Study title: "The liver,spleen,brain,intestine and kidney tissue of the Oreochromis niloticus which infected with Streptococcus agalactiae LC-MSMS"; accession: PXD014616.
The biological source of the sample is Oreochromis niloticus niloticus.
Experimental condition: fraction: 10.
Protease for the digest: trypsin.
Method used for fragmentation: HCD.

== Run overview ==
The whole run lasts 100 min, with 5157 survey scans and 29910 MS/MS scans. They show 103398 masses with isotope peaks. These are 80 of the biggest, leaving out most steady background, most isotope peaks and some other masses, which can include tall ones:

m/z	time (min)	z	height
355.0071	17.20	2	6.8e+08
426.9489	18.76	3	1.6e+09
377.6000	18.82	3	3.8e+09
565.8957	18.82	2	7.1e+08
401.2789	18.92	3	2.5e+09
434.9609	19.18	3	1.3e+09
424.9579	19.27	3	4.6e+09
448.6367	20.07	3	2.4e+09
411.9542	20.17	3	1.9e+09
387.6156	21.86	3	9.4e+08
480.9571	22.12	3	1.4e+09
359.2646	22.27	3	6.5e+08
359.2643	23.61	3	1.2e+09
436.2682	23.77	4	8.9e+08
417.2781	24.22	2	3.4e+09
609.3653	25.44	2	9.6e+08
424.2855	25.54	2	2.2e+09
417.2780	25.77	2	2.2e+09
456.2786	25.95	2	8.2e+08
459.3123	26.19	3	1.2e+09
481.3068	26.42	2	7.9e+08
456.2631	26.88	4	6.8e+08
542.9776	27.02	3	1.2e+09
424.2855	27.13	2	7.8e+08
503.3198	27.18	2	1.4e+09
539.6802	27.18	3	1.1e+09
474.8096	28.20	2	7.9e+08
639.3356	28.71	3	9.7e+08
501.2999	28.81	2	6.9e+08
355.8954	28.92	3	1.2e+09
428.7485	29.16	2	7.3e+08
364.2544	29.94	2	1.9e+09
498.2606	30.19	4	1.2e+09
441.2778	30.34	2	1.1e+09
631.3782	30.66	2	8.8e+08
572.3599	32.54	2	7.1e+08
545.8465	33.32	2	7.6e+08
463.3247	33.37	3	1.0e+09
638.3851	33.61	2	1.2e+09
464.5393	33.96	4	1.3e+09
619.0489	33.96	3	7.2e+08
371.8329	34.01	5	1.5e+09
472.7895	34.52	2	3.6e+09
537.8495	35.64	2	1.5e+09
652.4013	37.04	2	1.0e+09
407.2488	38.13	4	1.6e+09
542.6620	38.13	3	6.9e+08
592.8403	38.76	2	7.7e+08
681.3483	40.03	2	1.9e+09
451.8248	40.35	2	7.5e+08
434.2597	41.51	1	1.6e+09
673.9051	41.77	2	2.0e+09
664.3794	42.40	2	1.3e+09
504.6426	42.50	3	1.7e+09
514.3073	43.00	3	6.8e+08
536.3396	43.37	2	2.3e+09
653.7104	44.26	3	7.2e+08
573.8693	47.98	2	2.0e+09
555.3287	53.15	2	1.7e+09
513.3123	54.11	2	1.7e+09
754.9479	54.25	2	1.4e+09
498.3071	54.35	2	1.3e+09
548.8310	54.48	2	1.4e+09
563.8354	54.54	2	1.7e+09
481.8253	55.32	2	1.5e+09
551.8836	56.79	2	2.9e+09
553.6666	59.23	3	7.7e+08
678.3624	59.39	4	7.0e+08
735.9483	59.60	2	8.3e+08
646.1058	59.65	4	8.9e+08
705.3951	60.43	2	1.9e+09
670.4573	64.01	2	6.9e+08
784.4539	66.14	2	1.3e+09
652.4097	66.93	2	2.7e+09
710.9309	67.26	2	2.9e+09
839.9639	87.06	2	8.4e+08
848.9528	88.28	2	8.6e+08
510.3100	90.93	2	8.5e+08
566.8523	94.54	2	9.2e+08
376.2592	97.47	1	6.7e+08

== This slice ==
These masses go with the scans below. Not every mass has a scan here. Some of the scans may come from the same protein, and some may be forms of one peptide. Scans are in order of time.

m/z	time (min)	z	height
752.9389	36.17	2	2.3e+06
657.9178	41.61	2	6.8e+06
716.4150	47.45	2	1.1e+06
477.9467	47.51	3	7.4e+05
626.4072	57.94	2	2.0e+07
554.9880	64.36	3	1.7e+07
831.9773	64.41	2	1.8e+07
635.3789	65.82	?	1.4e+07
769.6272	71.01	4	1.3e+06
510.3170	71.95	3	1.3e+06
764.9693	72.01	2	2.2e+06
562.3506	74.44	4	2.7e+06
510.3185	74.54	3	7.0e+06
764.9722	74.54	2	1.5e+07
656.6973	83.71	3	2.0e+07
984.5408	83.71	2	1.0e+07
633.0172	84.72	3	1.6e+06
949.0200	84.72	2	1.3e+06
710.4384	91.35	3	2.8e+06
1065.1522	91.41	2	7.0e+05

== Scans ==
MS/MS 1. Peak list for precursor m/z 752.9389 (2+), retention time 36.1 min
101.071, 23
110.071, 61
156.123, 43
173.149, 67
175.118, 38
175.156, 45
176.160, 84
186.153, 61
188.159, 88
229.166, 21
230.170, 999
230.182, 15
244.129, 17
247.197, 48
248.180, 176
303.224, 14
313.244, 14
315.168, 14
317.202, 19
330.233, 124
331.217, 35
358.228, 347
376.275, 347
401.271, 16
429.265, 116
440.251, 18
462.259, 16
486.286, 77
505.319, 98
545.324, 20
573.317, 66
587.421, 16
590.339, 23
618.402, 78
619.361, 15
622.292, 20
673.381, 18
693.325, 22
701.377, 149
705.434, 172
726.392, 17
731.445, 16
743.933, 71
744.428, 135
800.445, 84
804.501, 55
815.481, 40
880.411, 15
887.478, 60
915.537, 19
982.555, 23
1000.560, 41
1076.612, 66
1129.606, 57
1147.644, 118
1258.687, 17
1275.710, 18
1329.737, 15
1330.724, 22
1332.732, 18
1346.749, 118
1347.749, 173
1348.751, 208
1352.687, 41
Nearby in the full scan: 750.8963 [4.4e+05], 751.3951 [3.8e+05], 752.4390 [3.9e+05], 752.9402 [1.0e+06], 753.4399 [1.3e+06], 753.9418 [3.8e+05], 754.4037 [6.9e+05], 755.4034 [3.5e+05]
Candidate: (+229.16)-QAGSQVSLEK(+229.16), 99%
Peaks accounted for: imm. Q = 101.071, tag ion = 230.170, int(SQV) = 315.168, a1 = 330.233, b1 = 358.228, y1 = 376.275, a2 = 401.271, b2 = 429.265, b3 = 486.286, y2 = 505.319, a4 = 545.324, b4 = 573.317, y3 = 618.402, a5 = 673.381, b5 = 701.377, y4 = 705.434, precursor-H2O++ = 743.933, precursor-NH3++ = 744.428, b6 = 800.445, y5 = 804.501, b7 = 887.478, y6-NH3 = 915.537, b8-H2O = 982.555, b8 = 1000.560, y8 = 1076.612, b9 = 1129.606, y9 = 1147.644

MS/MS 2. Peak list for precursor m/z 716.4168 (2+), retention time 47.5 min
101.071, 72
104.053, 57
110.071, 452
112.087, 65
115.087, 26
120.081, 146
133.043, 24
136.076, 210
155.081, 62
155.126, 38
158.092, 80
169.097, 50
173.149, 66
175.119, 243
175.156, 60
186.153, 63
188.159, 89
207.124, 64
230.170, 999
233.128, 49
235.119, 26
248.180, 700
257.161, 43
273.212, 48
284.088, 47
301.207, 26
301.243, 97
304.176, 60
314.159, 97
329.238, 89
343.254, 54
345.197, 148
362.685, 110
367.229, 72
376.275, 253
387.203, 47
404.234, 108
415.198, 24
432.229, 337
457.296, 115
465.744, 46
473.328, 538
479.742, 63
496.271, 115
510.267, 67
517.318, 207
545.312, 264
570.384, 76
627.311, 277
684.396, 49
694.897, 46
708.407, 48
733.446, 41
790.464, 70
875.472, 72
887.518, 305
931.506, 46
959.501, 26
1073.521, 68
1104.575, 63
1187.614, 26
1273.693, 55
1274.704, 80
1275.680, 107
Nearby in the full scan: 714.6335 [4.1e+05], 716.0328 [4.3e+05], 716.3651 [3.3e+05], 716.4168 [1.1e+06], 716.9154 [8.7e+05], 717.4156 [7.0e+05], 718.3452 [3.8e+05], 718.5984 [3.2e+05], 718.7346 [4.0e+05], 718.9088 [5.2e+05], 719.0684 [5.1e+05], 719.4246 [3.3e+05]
Candidate: (+229.16)-DSLPGPYPK(+229.16), 99%
Peaks accounted for: imm. Y = 136.076, tag ion = 230.170, b1 = 345.197, y4++ = 367.229, y1 = 376.275, a2 = 404.234, int(PGPY) = 415.198, b2 = 432.229, y2 = 473.328, a3 = 517.318, b3 = 545.312, y4 = 733.446, y5 = 790.464, y6 = 887.518, a7 = 931.506, b7 = 959.501

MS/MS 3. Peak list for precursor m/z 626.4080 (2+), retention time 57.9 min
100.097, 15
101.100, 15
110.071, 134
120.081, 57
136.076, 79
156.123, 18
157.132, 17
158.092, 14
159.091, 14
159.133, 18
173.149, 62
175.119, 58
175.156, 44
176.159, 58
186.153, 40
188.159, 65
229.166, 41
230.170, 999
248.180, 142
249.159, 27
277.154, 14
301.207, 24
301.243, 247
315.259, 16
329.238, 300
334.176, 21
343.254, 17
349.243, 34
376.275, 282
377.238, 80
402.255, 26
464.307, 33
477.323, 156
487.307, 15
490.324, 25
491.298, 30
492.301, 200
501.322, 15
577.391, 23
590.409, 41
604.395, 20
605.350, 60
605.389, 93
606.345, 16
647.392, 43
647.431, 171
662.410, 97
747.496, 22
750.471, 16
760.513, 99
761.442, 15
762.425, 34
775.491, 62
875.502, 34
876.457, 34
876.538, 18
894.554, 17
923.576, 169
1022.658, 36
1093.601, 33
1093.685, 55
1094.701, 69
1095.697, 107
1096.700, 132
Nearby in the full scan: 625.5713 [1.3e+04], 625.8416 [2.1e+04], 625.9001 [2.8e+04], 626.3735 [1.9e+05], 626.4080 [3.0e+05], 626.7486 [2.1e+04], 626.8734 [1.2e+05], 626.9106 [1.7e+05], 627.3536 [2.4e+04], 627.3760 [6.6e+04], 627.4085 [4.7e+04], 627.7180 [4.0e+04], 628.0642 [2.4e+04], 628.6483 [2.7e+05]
Candidate: (+229.16)-VYLGITK(+229.16), 99%
Peaks accounted for: imm. Y = 136.076, tag ion = 230.170, int(YL-CO) = 249.159, int(YL) = 277.154, a1 = 301.243, b1 = 329.238, int(YLG) = 334.176, y1 = 376.275, a2 = 464.307, y2 = 477.323, b2 = 492.301, a3 = 577.391, y3 = 590.409, b3 = 605.389, y4 = 647.431, b4 = 662.410, a5 = 747.496, y5 = 760.513, b5 = 775.491, b6 = 876.538, y6 = 923.576

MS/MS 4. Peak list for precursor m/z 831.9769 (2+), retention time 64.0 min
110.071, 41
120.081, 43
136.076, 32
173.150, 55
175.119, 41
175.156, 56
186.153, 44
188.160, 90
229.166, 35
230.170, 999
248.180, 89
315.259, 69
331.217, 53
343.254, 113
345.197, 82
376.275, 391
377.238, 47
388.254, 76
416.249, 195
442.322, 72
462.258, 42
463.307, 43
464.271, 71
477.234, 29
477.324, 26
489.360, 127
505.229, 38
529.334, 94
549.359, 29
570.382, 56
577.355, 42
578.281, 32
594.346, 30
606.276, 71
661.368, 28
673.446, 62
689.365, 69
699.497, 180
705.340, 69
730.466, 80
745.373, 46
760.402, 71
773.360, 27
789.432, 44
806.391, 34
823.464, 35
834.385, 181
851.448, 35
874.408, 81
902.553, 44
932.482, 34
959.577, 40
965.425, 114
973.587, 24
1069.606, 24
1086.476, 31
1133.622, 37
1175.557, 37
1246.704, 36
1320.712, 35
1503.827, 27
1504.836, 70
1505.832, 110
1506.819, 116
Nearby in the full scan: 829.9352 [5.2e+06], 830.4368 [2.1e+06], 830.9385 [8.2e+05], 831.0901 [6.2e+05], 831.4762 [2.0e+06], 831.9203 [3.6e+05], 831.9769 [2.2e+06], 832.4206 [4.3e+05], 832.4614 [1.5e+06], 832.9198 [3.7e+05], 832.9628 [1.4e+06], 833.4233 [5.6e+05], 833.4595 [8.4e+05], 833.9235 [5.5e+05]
Candidate: (+229.16)-IVQLEEQMSK(+229.16), 99%
Peaks accounted for: tag ion = 230.170, a1 = 315.259, b1 = 343.254, y1 = 376.275, b2 = 442.322, y2 = 463.307, b3 = 570.382, y3 = 594.346, precursor-NH3++ = 823.464, y5 = 851.448, b7 = 1069.606, y9 = 1320.712

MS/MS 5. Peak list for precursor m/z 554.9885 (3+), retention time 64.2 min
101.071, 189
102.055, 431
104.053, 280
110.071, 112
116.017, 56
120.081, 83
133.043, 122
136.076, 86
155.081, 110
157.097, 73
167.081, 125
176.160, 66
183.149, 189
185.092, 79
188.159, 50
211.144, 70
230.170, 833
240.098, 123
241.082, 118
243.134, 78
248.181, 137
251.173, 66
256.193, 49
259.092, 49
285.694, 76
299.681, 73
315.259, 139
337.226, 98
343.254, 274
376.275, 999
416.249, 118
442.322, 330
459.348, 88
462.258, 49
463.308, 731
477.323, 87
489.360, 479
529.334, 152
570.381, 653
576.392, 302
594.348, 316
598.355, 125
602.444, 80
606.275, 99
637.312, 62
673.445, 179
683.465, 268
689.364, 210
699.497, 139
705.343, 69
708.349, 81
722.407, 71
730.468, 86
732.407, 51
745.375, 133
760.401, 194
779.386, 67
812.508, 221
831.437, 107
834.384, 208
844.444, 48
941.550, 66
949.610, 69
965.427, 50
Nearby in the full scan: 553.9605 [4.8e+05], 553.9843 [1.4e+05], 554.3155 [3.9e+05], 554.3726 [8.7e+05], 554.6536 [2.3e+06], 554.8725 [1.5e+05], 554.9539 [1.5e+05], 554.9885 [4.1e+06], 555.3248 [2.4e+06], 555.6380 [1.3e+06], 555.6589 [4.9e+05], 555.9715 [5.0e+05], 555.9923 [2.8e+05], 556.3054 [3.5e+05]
The same neutral mass as scan 4, at another charge and at about the same time. Shared peaks include that scan's b1, b2, b3, y1, y2 and y3.
Candidate: (+229.16)-IVQLEEQMSK(+229.16), 99%
Peaks accounted for: imm. Q = 101.071, imm. E = 102.055, imm. M = 104.053, tag ion = 230.170, a1 = 315.259, b1 = 343.254, y1 = 376.275, b2 = 442.322, y2 = 463.308, b3 = 570.381, y3 = 594.348, b4 = 683.465, y4 = 722.407, b5 = 812.508, b6 = 941.550

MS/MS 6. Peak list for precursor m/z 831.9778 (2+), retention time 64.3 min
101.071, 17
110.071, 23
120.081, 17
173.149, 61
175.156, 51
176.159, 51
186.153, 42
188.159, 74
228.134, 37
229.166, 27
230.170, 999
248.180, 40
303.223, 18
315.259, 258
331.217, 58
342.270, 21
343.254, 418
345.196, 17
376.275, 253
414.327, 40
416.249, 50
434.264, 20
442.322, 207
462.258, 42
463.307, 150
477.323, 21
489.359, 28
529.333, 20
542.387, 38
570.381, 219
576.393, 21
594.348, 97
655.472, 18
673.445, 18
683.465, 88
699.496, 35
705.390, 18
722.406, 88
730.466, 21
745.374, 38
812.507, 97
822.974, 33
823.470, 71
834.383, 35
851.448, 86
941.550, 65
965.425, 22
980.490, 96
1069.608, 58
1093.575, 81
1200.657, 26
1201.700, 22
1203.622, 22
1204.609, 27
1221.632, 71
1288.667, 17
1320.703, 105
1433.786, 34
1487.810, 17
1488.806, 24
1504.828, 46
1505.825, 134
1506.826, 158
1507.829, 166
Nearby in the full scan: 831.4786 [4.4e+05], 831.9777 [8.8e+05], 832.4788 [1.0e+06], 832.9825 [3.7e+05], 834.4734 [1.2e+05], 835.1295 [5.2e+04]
The same precursor as scan 4 and at about the same time. Recurring here: that scan's b2, b3, b7, y1, y2, y3, y5 and y9.
Candidate: (+229.16)-IVQLEEQMSK(+229.16), 99%
Peaks accounted for: imm. Q = 101.071, int(VQ) = 228.134, tag ion = 230.170, a1 = 315.259, b1 = 343.254, y1 = 376.275, a2 = 414.327, b2 = 442.322, y2 = 463.307, a3 = 542.387, b3 = 570.381, y3 = 594.348, a4 = 655.472, b4 = 683.465, y4 = 722.406, b5 = 812.507, precursor-H2O++ = 822.974, precursor-NH3++ = 823.470, y5 = 851.448, b6 = 941.550, y6 = 980.490, b7 = 1069.608, y7 = 1093.575, b8 = 1200.657, y8-H2O = 1203.622, y8-NH3 = 1204.609, y8 = 1221.632, y9 = 1320.703

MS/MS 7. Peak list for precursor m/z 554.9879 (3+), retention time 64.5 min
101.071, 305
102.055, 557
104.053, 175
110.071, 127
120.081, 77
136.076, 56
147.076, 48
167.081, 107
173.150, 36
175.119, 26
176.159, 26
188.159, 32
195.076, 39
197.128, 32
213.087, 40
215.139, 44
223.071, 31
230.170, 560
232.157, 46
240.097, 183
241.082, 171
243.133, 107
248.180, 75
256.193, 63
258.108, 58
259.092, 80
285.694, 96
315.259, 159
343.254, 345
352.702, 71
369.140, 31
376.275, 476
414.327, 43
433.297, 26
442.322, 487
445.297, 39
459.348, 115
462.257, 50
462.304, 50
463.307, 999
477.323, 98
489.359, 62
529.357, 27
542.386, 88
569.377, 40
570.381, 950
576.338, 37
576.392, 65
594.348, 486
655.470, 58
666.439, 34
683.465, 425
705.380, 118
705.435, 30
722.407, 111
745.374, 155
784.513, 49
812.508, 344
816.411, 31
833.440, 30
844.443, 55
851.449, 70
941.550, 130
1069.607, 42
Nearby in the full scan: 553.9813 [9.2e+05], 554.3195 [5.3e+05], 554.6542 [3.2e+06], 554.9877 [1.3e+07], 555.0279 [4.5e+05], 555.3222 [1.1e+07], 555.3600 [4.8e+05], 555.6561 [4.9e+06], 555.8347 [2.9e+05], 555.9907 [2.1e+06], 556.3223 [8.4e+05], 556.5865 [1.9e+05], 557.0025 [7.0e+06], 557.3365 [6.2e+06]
The same neutral mass as scan 6, at another charge and at about the same time. Recurring here: scan 6's b5, b6, b7, y1, y2, y3, y4 and y5.
Candidate: (+229.16)-IVQLEEQMSK(+229.16), 99%
Peaks accounted for: imm. Q = 101.071, imm. E = 102.055, imm. M = 104.053, int(LE-CO) = 215.139, tag ion = 230.170, y2++ = 232.157, int(EQ-H2O) = 240.097, int(EE-H2O) = 241.082, int(LE) = 243.133, int(EQ) = 258.108, int(EE) = 259.092, a1 = 315.259, b1 = 343.254, y4-H2O++ = 352.702, y1 = 376.275, a2 = 414.327, b2 = 442.322, y2-H2O = 445.297, y2 = 463.307, a3 = 542.386, b3 = 570.381, y3-H2O = 576.338, y3 = 594.348, a4 = 655.470, b4-NH3 = 666.439, b4 = 683.465, y4-NH3 = 705.380, y4 = 722.407, a5 = 784.513, b5 = 812.508, y5-H2O = 833.440, y5 = 851.449, b6 = 941.550, b7 = 1069.607

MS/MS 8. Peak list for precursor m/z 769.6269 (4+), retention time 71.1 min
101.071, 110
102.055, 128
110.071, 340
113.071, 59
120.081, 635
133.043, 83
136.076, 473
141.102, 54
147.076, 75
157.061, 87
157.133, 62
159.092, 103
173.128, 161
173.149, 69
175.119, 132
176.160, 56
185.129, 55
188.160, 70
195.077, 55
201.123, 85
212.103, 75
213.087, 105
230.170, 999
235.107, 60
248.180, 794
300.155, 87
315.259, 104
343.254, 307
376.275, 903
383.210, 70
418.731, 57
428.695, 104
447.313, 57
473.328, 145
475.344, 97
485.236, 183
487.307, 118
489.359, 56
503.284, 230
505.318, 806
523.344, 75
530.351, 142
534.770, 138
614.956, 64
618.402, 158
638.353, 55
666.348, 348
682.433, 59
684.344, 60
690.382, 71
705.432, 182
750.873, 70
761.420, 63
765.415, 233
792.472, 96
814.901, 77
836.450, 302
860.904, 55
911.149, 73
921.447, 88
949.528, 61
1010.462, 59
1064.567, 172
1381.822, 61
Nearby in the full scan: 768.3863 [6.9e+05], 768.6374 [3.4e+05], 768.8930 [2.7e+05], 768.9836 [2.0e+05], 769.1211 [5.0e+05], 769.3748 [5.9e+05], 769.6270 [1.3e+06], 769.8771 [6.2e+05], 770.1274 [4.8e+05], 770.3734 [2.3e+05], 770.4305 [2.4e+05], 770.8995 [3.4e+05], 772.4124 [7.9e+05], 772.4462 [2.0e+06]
Candidate: (+229.16)-MGHGDELVLADANFPASSIC(+57.02)AC(+57.02)GPK(+229.16), 90%
Peaks accounted for: imm. E = 102.055, imm. H = 110.071, imm. F = 120.081, imm. C(cam) = 133.043, tag ion = 230.170, int(LAD) = 300.155, y1 = 376.275, b6++ = 428.695, y2 = 473.328, b7++ = 485.236, y3 = 530.351, b8++ = 534.770, b11++ = 684.344, y4 = 690.382, y5 = 761.420, y6 = 921.447

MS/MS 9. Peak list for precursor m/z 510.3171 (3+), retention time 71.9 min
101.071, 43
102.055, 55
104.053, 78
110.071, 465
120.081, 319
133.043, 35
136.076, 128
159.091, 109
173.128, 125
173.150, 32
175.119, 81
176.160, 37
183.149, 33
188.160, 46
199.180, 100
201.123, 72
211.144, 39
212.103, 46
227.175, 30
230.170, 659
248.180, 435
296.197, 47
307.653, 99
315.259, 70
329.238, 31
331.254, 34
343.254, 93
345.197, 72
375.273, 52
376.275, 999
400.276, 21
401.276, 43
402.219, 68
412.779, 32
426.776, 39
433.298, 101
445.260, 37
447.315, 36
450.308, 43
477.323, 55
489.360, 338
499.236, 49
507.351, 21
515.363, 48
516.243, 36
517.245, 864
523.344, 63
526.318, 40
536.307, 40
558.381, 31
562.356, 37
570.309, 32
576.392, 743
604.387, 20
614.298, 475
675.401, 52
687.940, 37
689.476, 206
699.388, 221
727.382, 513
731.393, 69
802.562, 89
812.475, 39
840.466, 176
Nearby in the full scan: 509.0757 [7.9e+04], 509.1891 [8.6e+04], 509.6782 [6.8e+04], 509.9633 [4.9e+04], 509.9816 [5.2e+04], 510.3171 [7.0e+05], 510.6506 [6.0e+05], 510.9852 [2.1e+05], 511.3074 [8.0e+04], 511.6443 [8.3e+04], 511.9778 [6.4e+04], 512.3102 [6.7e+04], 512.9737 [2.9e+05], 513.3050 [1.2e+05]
Candidate: (+229.16)-N(+0.98)GDPILISLK(+229.16), 99%
Peaks accounted for: int(IS-CO) = 173.128, int(PI-CO) = 183.149, int(IL-CO) = 199.180, int(IS) = 201.123, int(PI) = 211.144, int(IL) = 227.175, tag ion = 230.170, b1 = 345.197, y1 = 376.275, b2 = 402.219, y2 = 489.360, b3-H2O = 499.236, b3 = 517.245, y3-H2O = 558.381, y3 = 576.392, b4 = 614.298, y4 = 689.476, a5 = 699.388, b5 = 727.382, y5 = 802.562, a6 = 812.475, b6 = 840.466

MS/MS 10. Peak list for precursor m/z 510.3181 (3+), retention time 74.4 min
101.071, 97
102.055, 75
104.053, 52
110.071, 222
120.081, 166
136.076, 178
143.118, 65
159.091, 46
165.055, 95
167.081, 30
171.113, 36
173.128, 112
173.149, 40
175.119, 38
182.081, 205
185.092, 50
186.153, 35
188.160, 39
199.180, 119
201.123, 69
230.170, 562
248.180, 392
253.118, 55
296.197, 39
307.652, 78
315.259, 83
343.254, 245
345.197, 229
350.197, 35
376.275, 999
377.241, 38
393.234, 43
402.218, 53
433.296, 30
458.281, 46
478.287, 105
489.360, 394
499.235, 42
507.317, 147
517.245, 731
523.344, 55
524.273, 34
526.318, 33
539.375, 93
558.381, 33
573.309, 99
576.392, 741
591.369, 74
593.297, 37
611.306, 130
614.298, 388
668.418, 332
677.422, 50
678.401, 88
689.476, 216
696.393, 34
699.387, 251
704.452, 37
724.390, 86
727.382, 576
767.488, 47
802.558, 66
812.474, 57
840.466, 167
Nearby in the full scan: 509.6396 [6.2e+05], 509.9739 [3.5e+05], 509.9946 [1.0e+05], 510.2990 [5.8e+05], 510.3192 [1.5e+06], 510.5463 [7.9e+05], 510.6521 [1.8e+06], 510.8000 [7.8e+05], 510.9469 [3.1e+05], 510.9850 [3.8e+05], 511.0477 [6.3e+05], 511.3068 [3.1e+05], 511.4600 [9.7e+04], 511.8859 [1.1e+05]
The same precursor as scan 9, but 2 min later. Recurring here: that scan's b4, b5, b6, y1, y2, y3, y4 and y5.
Candidate: (+229.16)-N(+0.98)GDPILISLK(+229.16), 99%
Peaks accounted for: int(IS-CO) = 173.128, int(IS) = 201.123, tag ion = 230.170, b1 = 345.197, y1 = 376.275, b2 = 402.218, y2 = 489.360, b3-H2O = 499.235, b3 = 517.245, y3-H2O = 558.381, y3 = 576.392, b4 = 614.298, y4 = 689.476, a5 = 699.387, b5 = 727.382, y5 = 802.558, a6 = 812.474, b6 = 840.466

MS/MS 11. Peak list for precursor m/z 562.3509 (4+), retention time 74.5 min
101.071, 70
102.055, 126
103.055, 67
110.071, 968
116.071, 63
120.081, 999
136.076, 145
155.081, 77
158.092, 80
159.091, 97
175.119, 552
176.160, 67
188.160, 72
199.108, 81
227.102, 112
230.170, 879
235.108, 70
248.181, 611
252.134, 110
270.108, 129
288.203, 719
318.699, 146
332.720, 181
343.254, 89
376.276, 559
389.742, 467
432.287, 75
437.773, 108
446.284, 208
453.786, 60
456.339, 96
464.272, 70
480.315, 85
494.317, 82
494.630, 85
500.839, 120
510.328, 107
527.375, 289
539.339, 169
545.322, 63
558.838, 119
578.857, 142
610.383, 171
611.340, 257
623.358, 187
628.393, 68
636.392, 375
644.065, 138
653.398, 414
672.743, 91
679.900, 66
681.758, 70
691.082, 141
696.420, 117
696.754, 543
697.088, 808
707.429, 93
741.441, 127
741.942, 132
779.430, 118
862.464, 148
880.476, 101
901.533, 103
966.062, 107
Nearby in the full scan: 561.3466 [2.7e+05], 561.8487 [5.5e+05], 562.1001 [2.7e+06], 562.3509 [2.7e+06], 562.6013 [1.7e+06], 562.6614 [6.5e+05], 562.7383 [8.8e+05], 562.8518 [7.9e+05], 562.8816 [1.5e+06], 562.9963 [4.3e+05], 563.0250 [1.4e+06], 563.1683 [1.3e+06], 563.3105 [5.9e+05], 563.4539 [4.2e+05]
Candidate: (+229.16)-SEAK(+229.16)LEEILK(+229.16)EIR with an M+1 precursor, 99%
Peaks accounted for: imm. E = 102.055, y1-NH3 = 158.092, y1 = 175.119, tag ion = 230.170, y2 = 288.203, b4++ = 437.773, b5++ = 494.317, y6++ = 500.839, b6++ = 558.838, b10+++ = 610.383, b7++ = 623.358, b11+++ = 653.398, b8++ = 679.900

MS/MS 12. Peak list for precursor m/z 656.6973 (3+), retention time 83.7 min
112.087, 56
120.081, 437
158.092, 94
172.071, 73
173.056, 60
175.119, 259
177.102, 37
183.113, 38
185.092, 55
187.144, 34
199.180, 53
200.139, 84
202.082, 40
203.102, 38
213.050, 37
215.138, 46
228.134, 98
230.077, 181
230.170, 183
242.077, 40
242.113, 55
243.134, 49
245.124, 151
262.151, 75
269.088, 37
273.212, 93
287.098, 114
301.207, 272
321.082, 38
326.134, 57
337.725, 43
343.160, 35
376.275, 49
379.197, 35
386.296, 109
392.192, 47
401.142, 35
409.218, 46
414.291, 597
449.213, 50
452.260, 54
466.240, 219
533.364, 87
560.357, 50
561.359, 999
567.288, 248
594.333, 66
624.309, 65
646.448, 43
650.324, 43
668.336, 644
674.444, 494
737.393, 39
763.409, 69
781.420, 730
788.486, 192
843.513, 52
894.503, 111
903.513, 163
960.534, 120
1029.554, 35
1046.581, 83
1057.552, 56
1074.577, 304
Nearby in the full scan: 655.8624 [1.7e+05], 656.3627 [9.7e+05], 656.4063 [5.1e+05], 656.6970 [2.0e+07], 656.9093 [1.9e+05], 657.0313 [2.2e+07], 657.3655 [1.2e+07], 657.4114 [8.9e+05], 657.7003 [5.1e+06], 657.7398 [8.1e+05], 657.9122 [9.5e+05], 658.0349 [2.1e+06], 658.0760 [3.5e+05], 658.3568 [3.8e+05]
Candidate: (+229.16)-AIFLNDGNILTTGFSR, 99%
Peaks accounted for: imm. R-NH3 = 112.087, imm. F = 120.081, y1-NH3 = 158.092, int(GN) = 172.071, int(DG) = 173.056, y1 = 175.119, int(TT-H2O) = 185.092, int(LT-CO) = 187.144, int(LN-CO) = 200.139, int(ND-CO) = 202.082, int(TT) = 203.102, int(LT) = 215.138, int(LN) = 228.134, int(ND) = 230.077, tag ion = 230.170, y2-NH3 = 245.124, y2 = 262.151, a1 = 273.212, int(NDG) = 287.098, b1 = 301.207, int(LND) = 343.160, a2 = 386.296, y3-NH3 = 392.192, int(NDGN) = 401.142, y3 = 409.218, b2 = 414.291, y4-NH3 = 449.213, y4 = 466.240, a3 = 533.364, b3 = 561.359, y5 = 567.288, a4 = 646.448, y6-H2O = 650.324, y6 = 668.336, b4 = 674.444, y7-H2O = 763.409, y7 = 781.420, b5 = 788.486, y8 = 894.503, b6 = 903.513, b7 = 960.534, a8 = 1046.581, b8-NH3 = 1057.552, b8 = 1074.577

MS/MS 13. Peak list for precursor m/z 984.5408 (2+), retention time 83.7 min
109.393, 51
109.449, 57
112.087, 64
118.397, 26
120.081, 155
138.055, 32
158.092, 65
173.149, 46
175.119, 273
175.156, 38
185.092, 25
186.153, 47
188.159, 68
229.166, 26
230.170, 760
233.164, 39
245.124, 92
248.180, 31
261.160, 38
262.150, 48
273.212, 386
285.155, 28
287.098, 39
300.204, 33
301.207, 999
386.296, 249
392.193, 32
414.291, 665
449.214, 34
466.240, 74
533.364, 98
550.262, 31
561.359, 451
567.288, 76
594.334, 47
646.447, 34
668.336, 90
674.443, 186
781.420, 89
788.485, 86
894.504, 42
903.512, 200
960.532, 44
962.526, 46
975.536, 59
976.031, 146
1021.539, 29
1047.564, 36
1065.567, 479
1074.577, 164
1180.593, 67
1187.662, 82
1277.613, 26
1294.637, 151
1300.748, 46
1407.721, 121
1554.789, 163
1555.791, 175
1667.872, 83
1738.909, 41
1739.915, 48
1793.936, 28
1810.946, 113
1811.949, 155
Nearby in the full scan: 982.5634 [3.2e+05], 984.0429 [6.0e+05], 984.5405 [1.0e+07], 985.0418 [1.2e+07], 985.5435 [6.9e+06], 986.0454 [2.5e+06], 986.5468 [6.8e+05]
Same neutral mass as scan 12, in a different charge state and at about the same time. Shared peaks include that scan's b8, y1, y2, y4, y5, y6, y7 and y8.
Candidate: (+229.16)-AIFLNDGNILTTGFSR, 99%
Peaks accounted for: imm. R-NH3 = 112.087, imm. F = 120.081, y1-NH3 = 158.092, y1 = 175.119, tag ion = 230.170, int(IF-CO) = 233.164, y2-NH3 = 245.124, int(IF) = 261.160, y2 = 262.150, a1 = 273.212, int(GNI) = 285.155, int(NDG) = 287.098, b1 = 301.207, a2 = 386.296, y3-NH3 = 392.193, b2 = 414.291, y4-NH3 = 449.214, y4 = 466.240, a3 = 533.364, y5-NH3 = 550.262, b3 = 561.359, y5 = 567.288, a4 = 646.447, y6 = 668.336, b4 = 674.443, y7 = 781.420, b5 = 788.485, y8 = 894.504, b6 = 903.512, b7 = 960.532, precursor-H2O++ = 975.536, precursor-NH3++ = 976.031, y10-H2O = 1047.564, y10 = 1065.567, b8 = 1074.577, y11 = 1180.593, b9 = 1187.662, y12-NH3 = 1277.613, y12 = 1294.637, b10 = 1300.748, y13 = 1407.721, y14 = 1554.789, y14 isotope = 1555.791, y15 = 1667.872

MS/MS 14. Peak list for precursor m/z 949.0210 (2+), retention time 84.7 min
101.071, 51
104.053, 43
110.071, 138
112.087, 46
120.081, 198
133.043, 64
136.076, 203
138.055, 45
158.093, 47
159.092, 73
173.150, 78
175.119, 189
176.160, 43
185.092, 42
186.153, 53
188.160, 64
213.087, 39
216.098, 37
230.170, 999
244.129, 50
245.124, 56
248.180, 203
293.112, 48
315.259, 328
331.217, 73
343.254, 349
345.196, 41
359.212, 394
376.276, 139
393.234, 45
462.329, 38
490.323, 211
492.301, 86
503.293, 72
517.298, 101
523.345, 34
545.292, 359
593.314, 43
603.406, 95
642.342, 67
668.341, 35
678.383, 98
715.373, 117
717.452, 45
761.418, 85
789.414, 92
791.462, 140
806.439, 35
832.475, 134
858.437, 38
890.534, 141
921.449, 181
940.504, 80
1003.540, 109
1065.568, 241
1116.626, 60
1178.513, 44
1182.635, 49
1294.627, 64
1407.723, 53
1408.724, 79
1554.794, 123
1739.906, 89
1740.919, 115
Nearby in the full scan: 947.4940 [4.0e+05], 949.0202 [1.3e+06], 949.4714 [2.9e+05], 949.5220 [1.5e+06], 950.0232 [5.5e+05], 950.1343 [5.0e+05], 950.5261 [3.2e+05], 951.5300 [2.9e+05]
Compared with scan 13, the neutral mass is about 71.04 Da lighter. Shared peaks include scan 13's y1, y6, y10, y12, y13 and y14. Shifted by that mass: scan 13's b2 to 343.254 (b1 here), b3 to 490.323 (b2 here), b4 to 603.406 (b3 here), b5 to 717.452 (b4 here), b6 to 832.475 (b5 here).
Candidate: (+229.16)-IFLNDGNILTTGFSR, 99%
Peaks accounted for: imm. R-NH3 = 112.087, imm. F = 120.081, y1-NH3 = 158.093, y1 = 175.119, tag ion = 230.170, y2-NH3 = 245.124, a1 = 315.259, b1 = 343.254, a2 = 462.329, b2 = 490.323, b3 = 603.406, y6 = 668.341, b4 = 717.452, b5 = 832.475, precursor-NH3++ = 940.504, b7 = 1003.540, y10 = 1065.568, b8 = 1116.626, y12 = 1294.627, y13 = 1407.723, y13 isotope = 1408.724, y14 = 1554.794

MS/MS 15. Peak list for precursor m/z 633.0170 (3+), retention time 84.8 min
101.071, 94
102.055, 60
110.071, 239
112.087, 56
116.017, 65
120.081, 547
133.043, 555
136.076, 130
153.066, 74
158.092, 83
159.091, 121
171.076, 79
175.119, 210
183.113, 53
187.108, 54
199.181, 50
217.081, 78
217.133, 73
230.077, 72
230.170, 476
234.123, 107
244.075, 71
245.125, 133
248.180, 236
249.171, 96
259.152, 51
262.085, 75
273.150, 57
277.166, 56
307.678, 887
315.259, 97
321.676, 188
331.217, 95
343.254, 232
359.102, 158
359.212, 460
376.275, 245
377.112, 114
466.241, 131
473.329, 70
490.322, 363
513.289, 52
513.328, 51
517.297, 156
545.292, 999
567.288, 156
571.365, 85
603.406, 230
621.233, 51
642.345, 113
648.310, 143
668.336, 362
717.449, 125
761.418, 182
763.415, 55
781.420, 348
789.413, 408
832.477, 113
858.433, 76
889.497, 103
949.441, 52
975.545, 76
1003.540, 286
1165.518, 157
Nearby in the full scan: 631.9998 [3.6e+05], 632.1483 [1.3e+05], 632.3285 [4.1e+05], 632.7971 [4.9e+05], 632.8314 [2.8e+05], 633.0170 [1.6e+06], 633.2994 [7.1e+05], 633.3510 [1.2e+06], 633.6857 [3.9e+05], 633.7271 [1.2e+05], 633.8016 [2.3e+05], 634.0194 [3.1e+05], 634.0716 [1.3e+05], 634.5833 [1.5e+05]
The same neutral mass as scan 14, in a different charge state and at about the same time. The peaks in common include that scan's b1, b2, b3, b4, b5, b7, y1 and y6.
Candidate: (+229.16)-IFLNDGNILTTGFSR, 99%
Peaks accounted for: imm. R-NH3 = 112.087, imm. F = 120.081, y1-NH3 = 158.092, y1 = 175.119, tag ion = 230.170, y2-NH3 = 245.125, a1 = 315.259, b1 = 343.254, y4 = 466.241, b2 = 490.322, y5 = 567.288, b3 = 603.406, y6 = 668.336, b4 = 717.449, y7-H2O = 763.415, y7 = 781.420, b5 = 832.477, b6 = 889.497, a7 = 975.545, b7 = 1003.540

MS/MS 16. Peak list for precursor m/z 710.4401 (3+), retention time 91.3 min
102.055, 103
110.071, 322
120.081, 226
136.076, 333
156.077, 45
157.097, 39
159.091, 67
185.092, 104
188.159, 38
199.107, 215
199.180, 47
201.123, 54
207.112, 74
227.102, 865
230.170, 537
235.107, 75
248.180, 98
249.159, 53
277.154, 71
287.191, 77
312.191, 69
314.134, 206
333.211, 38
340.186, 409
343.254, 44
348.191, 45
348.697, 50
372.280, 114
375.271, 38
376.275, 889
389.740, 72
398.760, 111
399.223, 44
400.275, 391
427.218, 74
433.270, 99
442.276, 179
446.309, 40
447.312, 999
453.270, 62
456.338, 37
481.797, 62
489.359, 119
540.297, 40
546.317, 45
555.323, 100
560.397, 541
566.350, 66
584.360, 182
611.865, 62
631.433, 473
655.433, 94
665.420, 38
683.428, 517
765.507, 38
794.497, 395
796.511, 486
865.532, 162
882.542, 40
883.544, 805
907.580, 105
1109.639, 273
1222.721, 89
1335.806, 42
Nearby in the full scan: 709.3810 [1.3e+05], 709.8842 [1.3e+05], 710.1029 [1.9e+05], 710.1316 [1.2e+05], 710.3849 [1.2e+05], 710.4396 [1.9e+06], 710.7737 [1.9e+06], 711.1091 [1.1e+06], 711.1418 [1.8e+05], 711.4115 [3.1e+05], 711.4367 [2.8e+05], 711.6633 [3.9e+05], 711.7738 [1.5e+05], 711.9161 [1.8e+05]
Candidate: (+229.16)-GIPSVLSPELLYALAK(+229.16), 99%
Peaks accounted for: imm. E = 102.055, imm. Y = 136.076, int(PS-CO) = 157.097, int(PS) = 185.092, int(PE-CO) = 199.107, int(LS) = 201.123, int(YA-CO) = 207.112, int(PE) = 227.102, tag ion = 230.170, int(YA) = 235.107, int(LY-CO) = 249.159, int(LY) = 277.154, b1 = 287.191, int(SPE) = 314.134, int(PEL) = 340.186, int(LYA) = 348.191, a2 = 372.280, y1 = 376.275, b2 = 400.275, int(LSPE) = 427.218, y2 = 447.312, int(PELL) = 453.270, y3 = 560.397, b4-H2O = 566.350, b4 = 584.360, y4 = 631.433, a5 = 655.433, b5-H2O = 665.420, b5 = 683.428, y5 = 794.497, b6 = 796.511, b7 = 883.544, y6 = 907.580, b9 = 1109.639, b10 = 1222.721, b11 = 1335.806

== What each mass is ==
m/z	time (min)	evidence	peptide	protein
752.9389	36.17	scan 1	(+229.16)-QAGSQVSLEK(+229.16)	FUOM
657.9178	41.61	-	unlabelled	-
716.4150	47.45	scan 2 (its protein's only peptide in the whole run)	(+229.16)-DSLPGPYPK(+229.16)	NDUFB8 (rests on one peptide)
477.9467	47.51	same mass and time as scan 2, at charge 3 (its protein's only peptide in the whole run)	(+229.16)-DSLPGPYPK(+229.16)	NDUFB8 (rests on one peptide)
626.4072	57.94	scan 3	(+229.16)-VYLGITK(+229.16)	Haptoglobin (A0A669F994)
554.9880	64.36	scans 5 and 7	(+229.16)-IVQLEEQMSK(+229.16)	CORO1C
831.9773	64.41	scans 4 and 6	(+229.16)-IVQLEEQMSK(+229.16)	CORO1C
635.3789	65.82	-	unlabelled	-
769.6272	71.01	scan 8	(+229.16)-MGHGDELVLADANFPASSIC(+57.02)AC(+57.02)GPK(+229.16)	FUOM
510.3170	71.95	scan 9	(+229.16)-N(+0.98)GDPILISLK(+229.16)	CORO1C
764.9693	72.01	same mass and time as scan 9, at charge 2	(+229.16)-N(+0.98)GDPILISLK(+229.16)	CORO1C
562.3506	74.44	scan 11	(+229.16)-SEAK(+229.16)LEEILK(+229.16)EIR with an M+1 precursor	CORO1C
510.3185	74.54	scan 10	(+229.16)-N(+0.98)GDPILISLK(+229.16)	CORO1C
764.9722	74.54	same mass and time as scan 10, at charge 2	(+229.16)-N(+0.98)GDPILISLK(+229.16)	CORO1C
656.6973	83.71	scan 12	(+229.16)-AIFLNDGNILTTGFSR	CORO1C
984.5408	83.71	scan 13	(+229.16)-AIFLNDGNILTTGFSR	CORO1C
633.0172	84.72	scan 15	(+229.16)-IFLNDGNILTTGFSR	CORO1C
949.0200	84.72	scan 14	(+229.16)-IFLNDGNILTTGFSR	CORO1C
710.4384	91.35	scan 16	(+229.16)-GIPSVLSPELLYALAK(+229.16)	FUOM
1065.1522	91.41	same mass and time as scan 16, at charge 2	(+229.16)-GIPSVLSPELLYALAK(+229.16)	FUOM

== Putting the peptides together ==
- Scans 1, 8 and 16: 3 peptides of Fucose mutarotase (FUOM, A0A669E3Z5). These scans cover residues 6-46 and 104-113 of its 179 residues.
- Scans 4, 5, 6, 7, 9, 10, 11, 12, 13, 14 and 15: 5 peptides of Coronin (CORO1C, A0A669CZL0). These scans cover residues 245-260, 403-412, 450-462 and 475-484 of its 487 residues.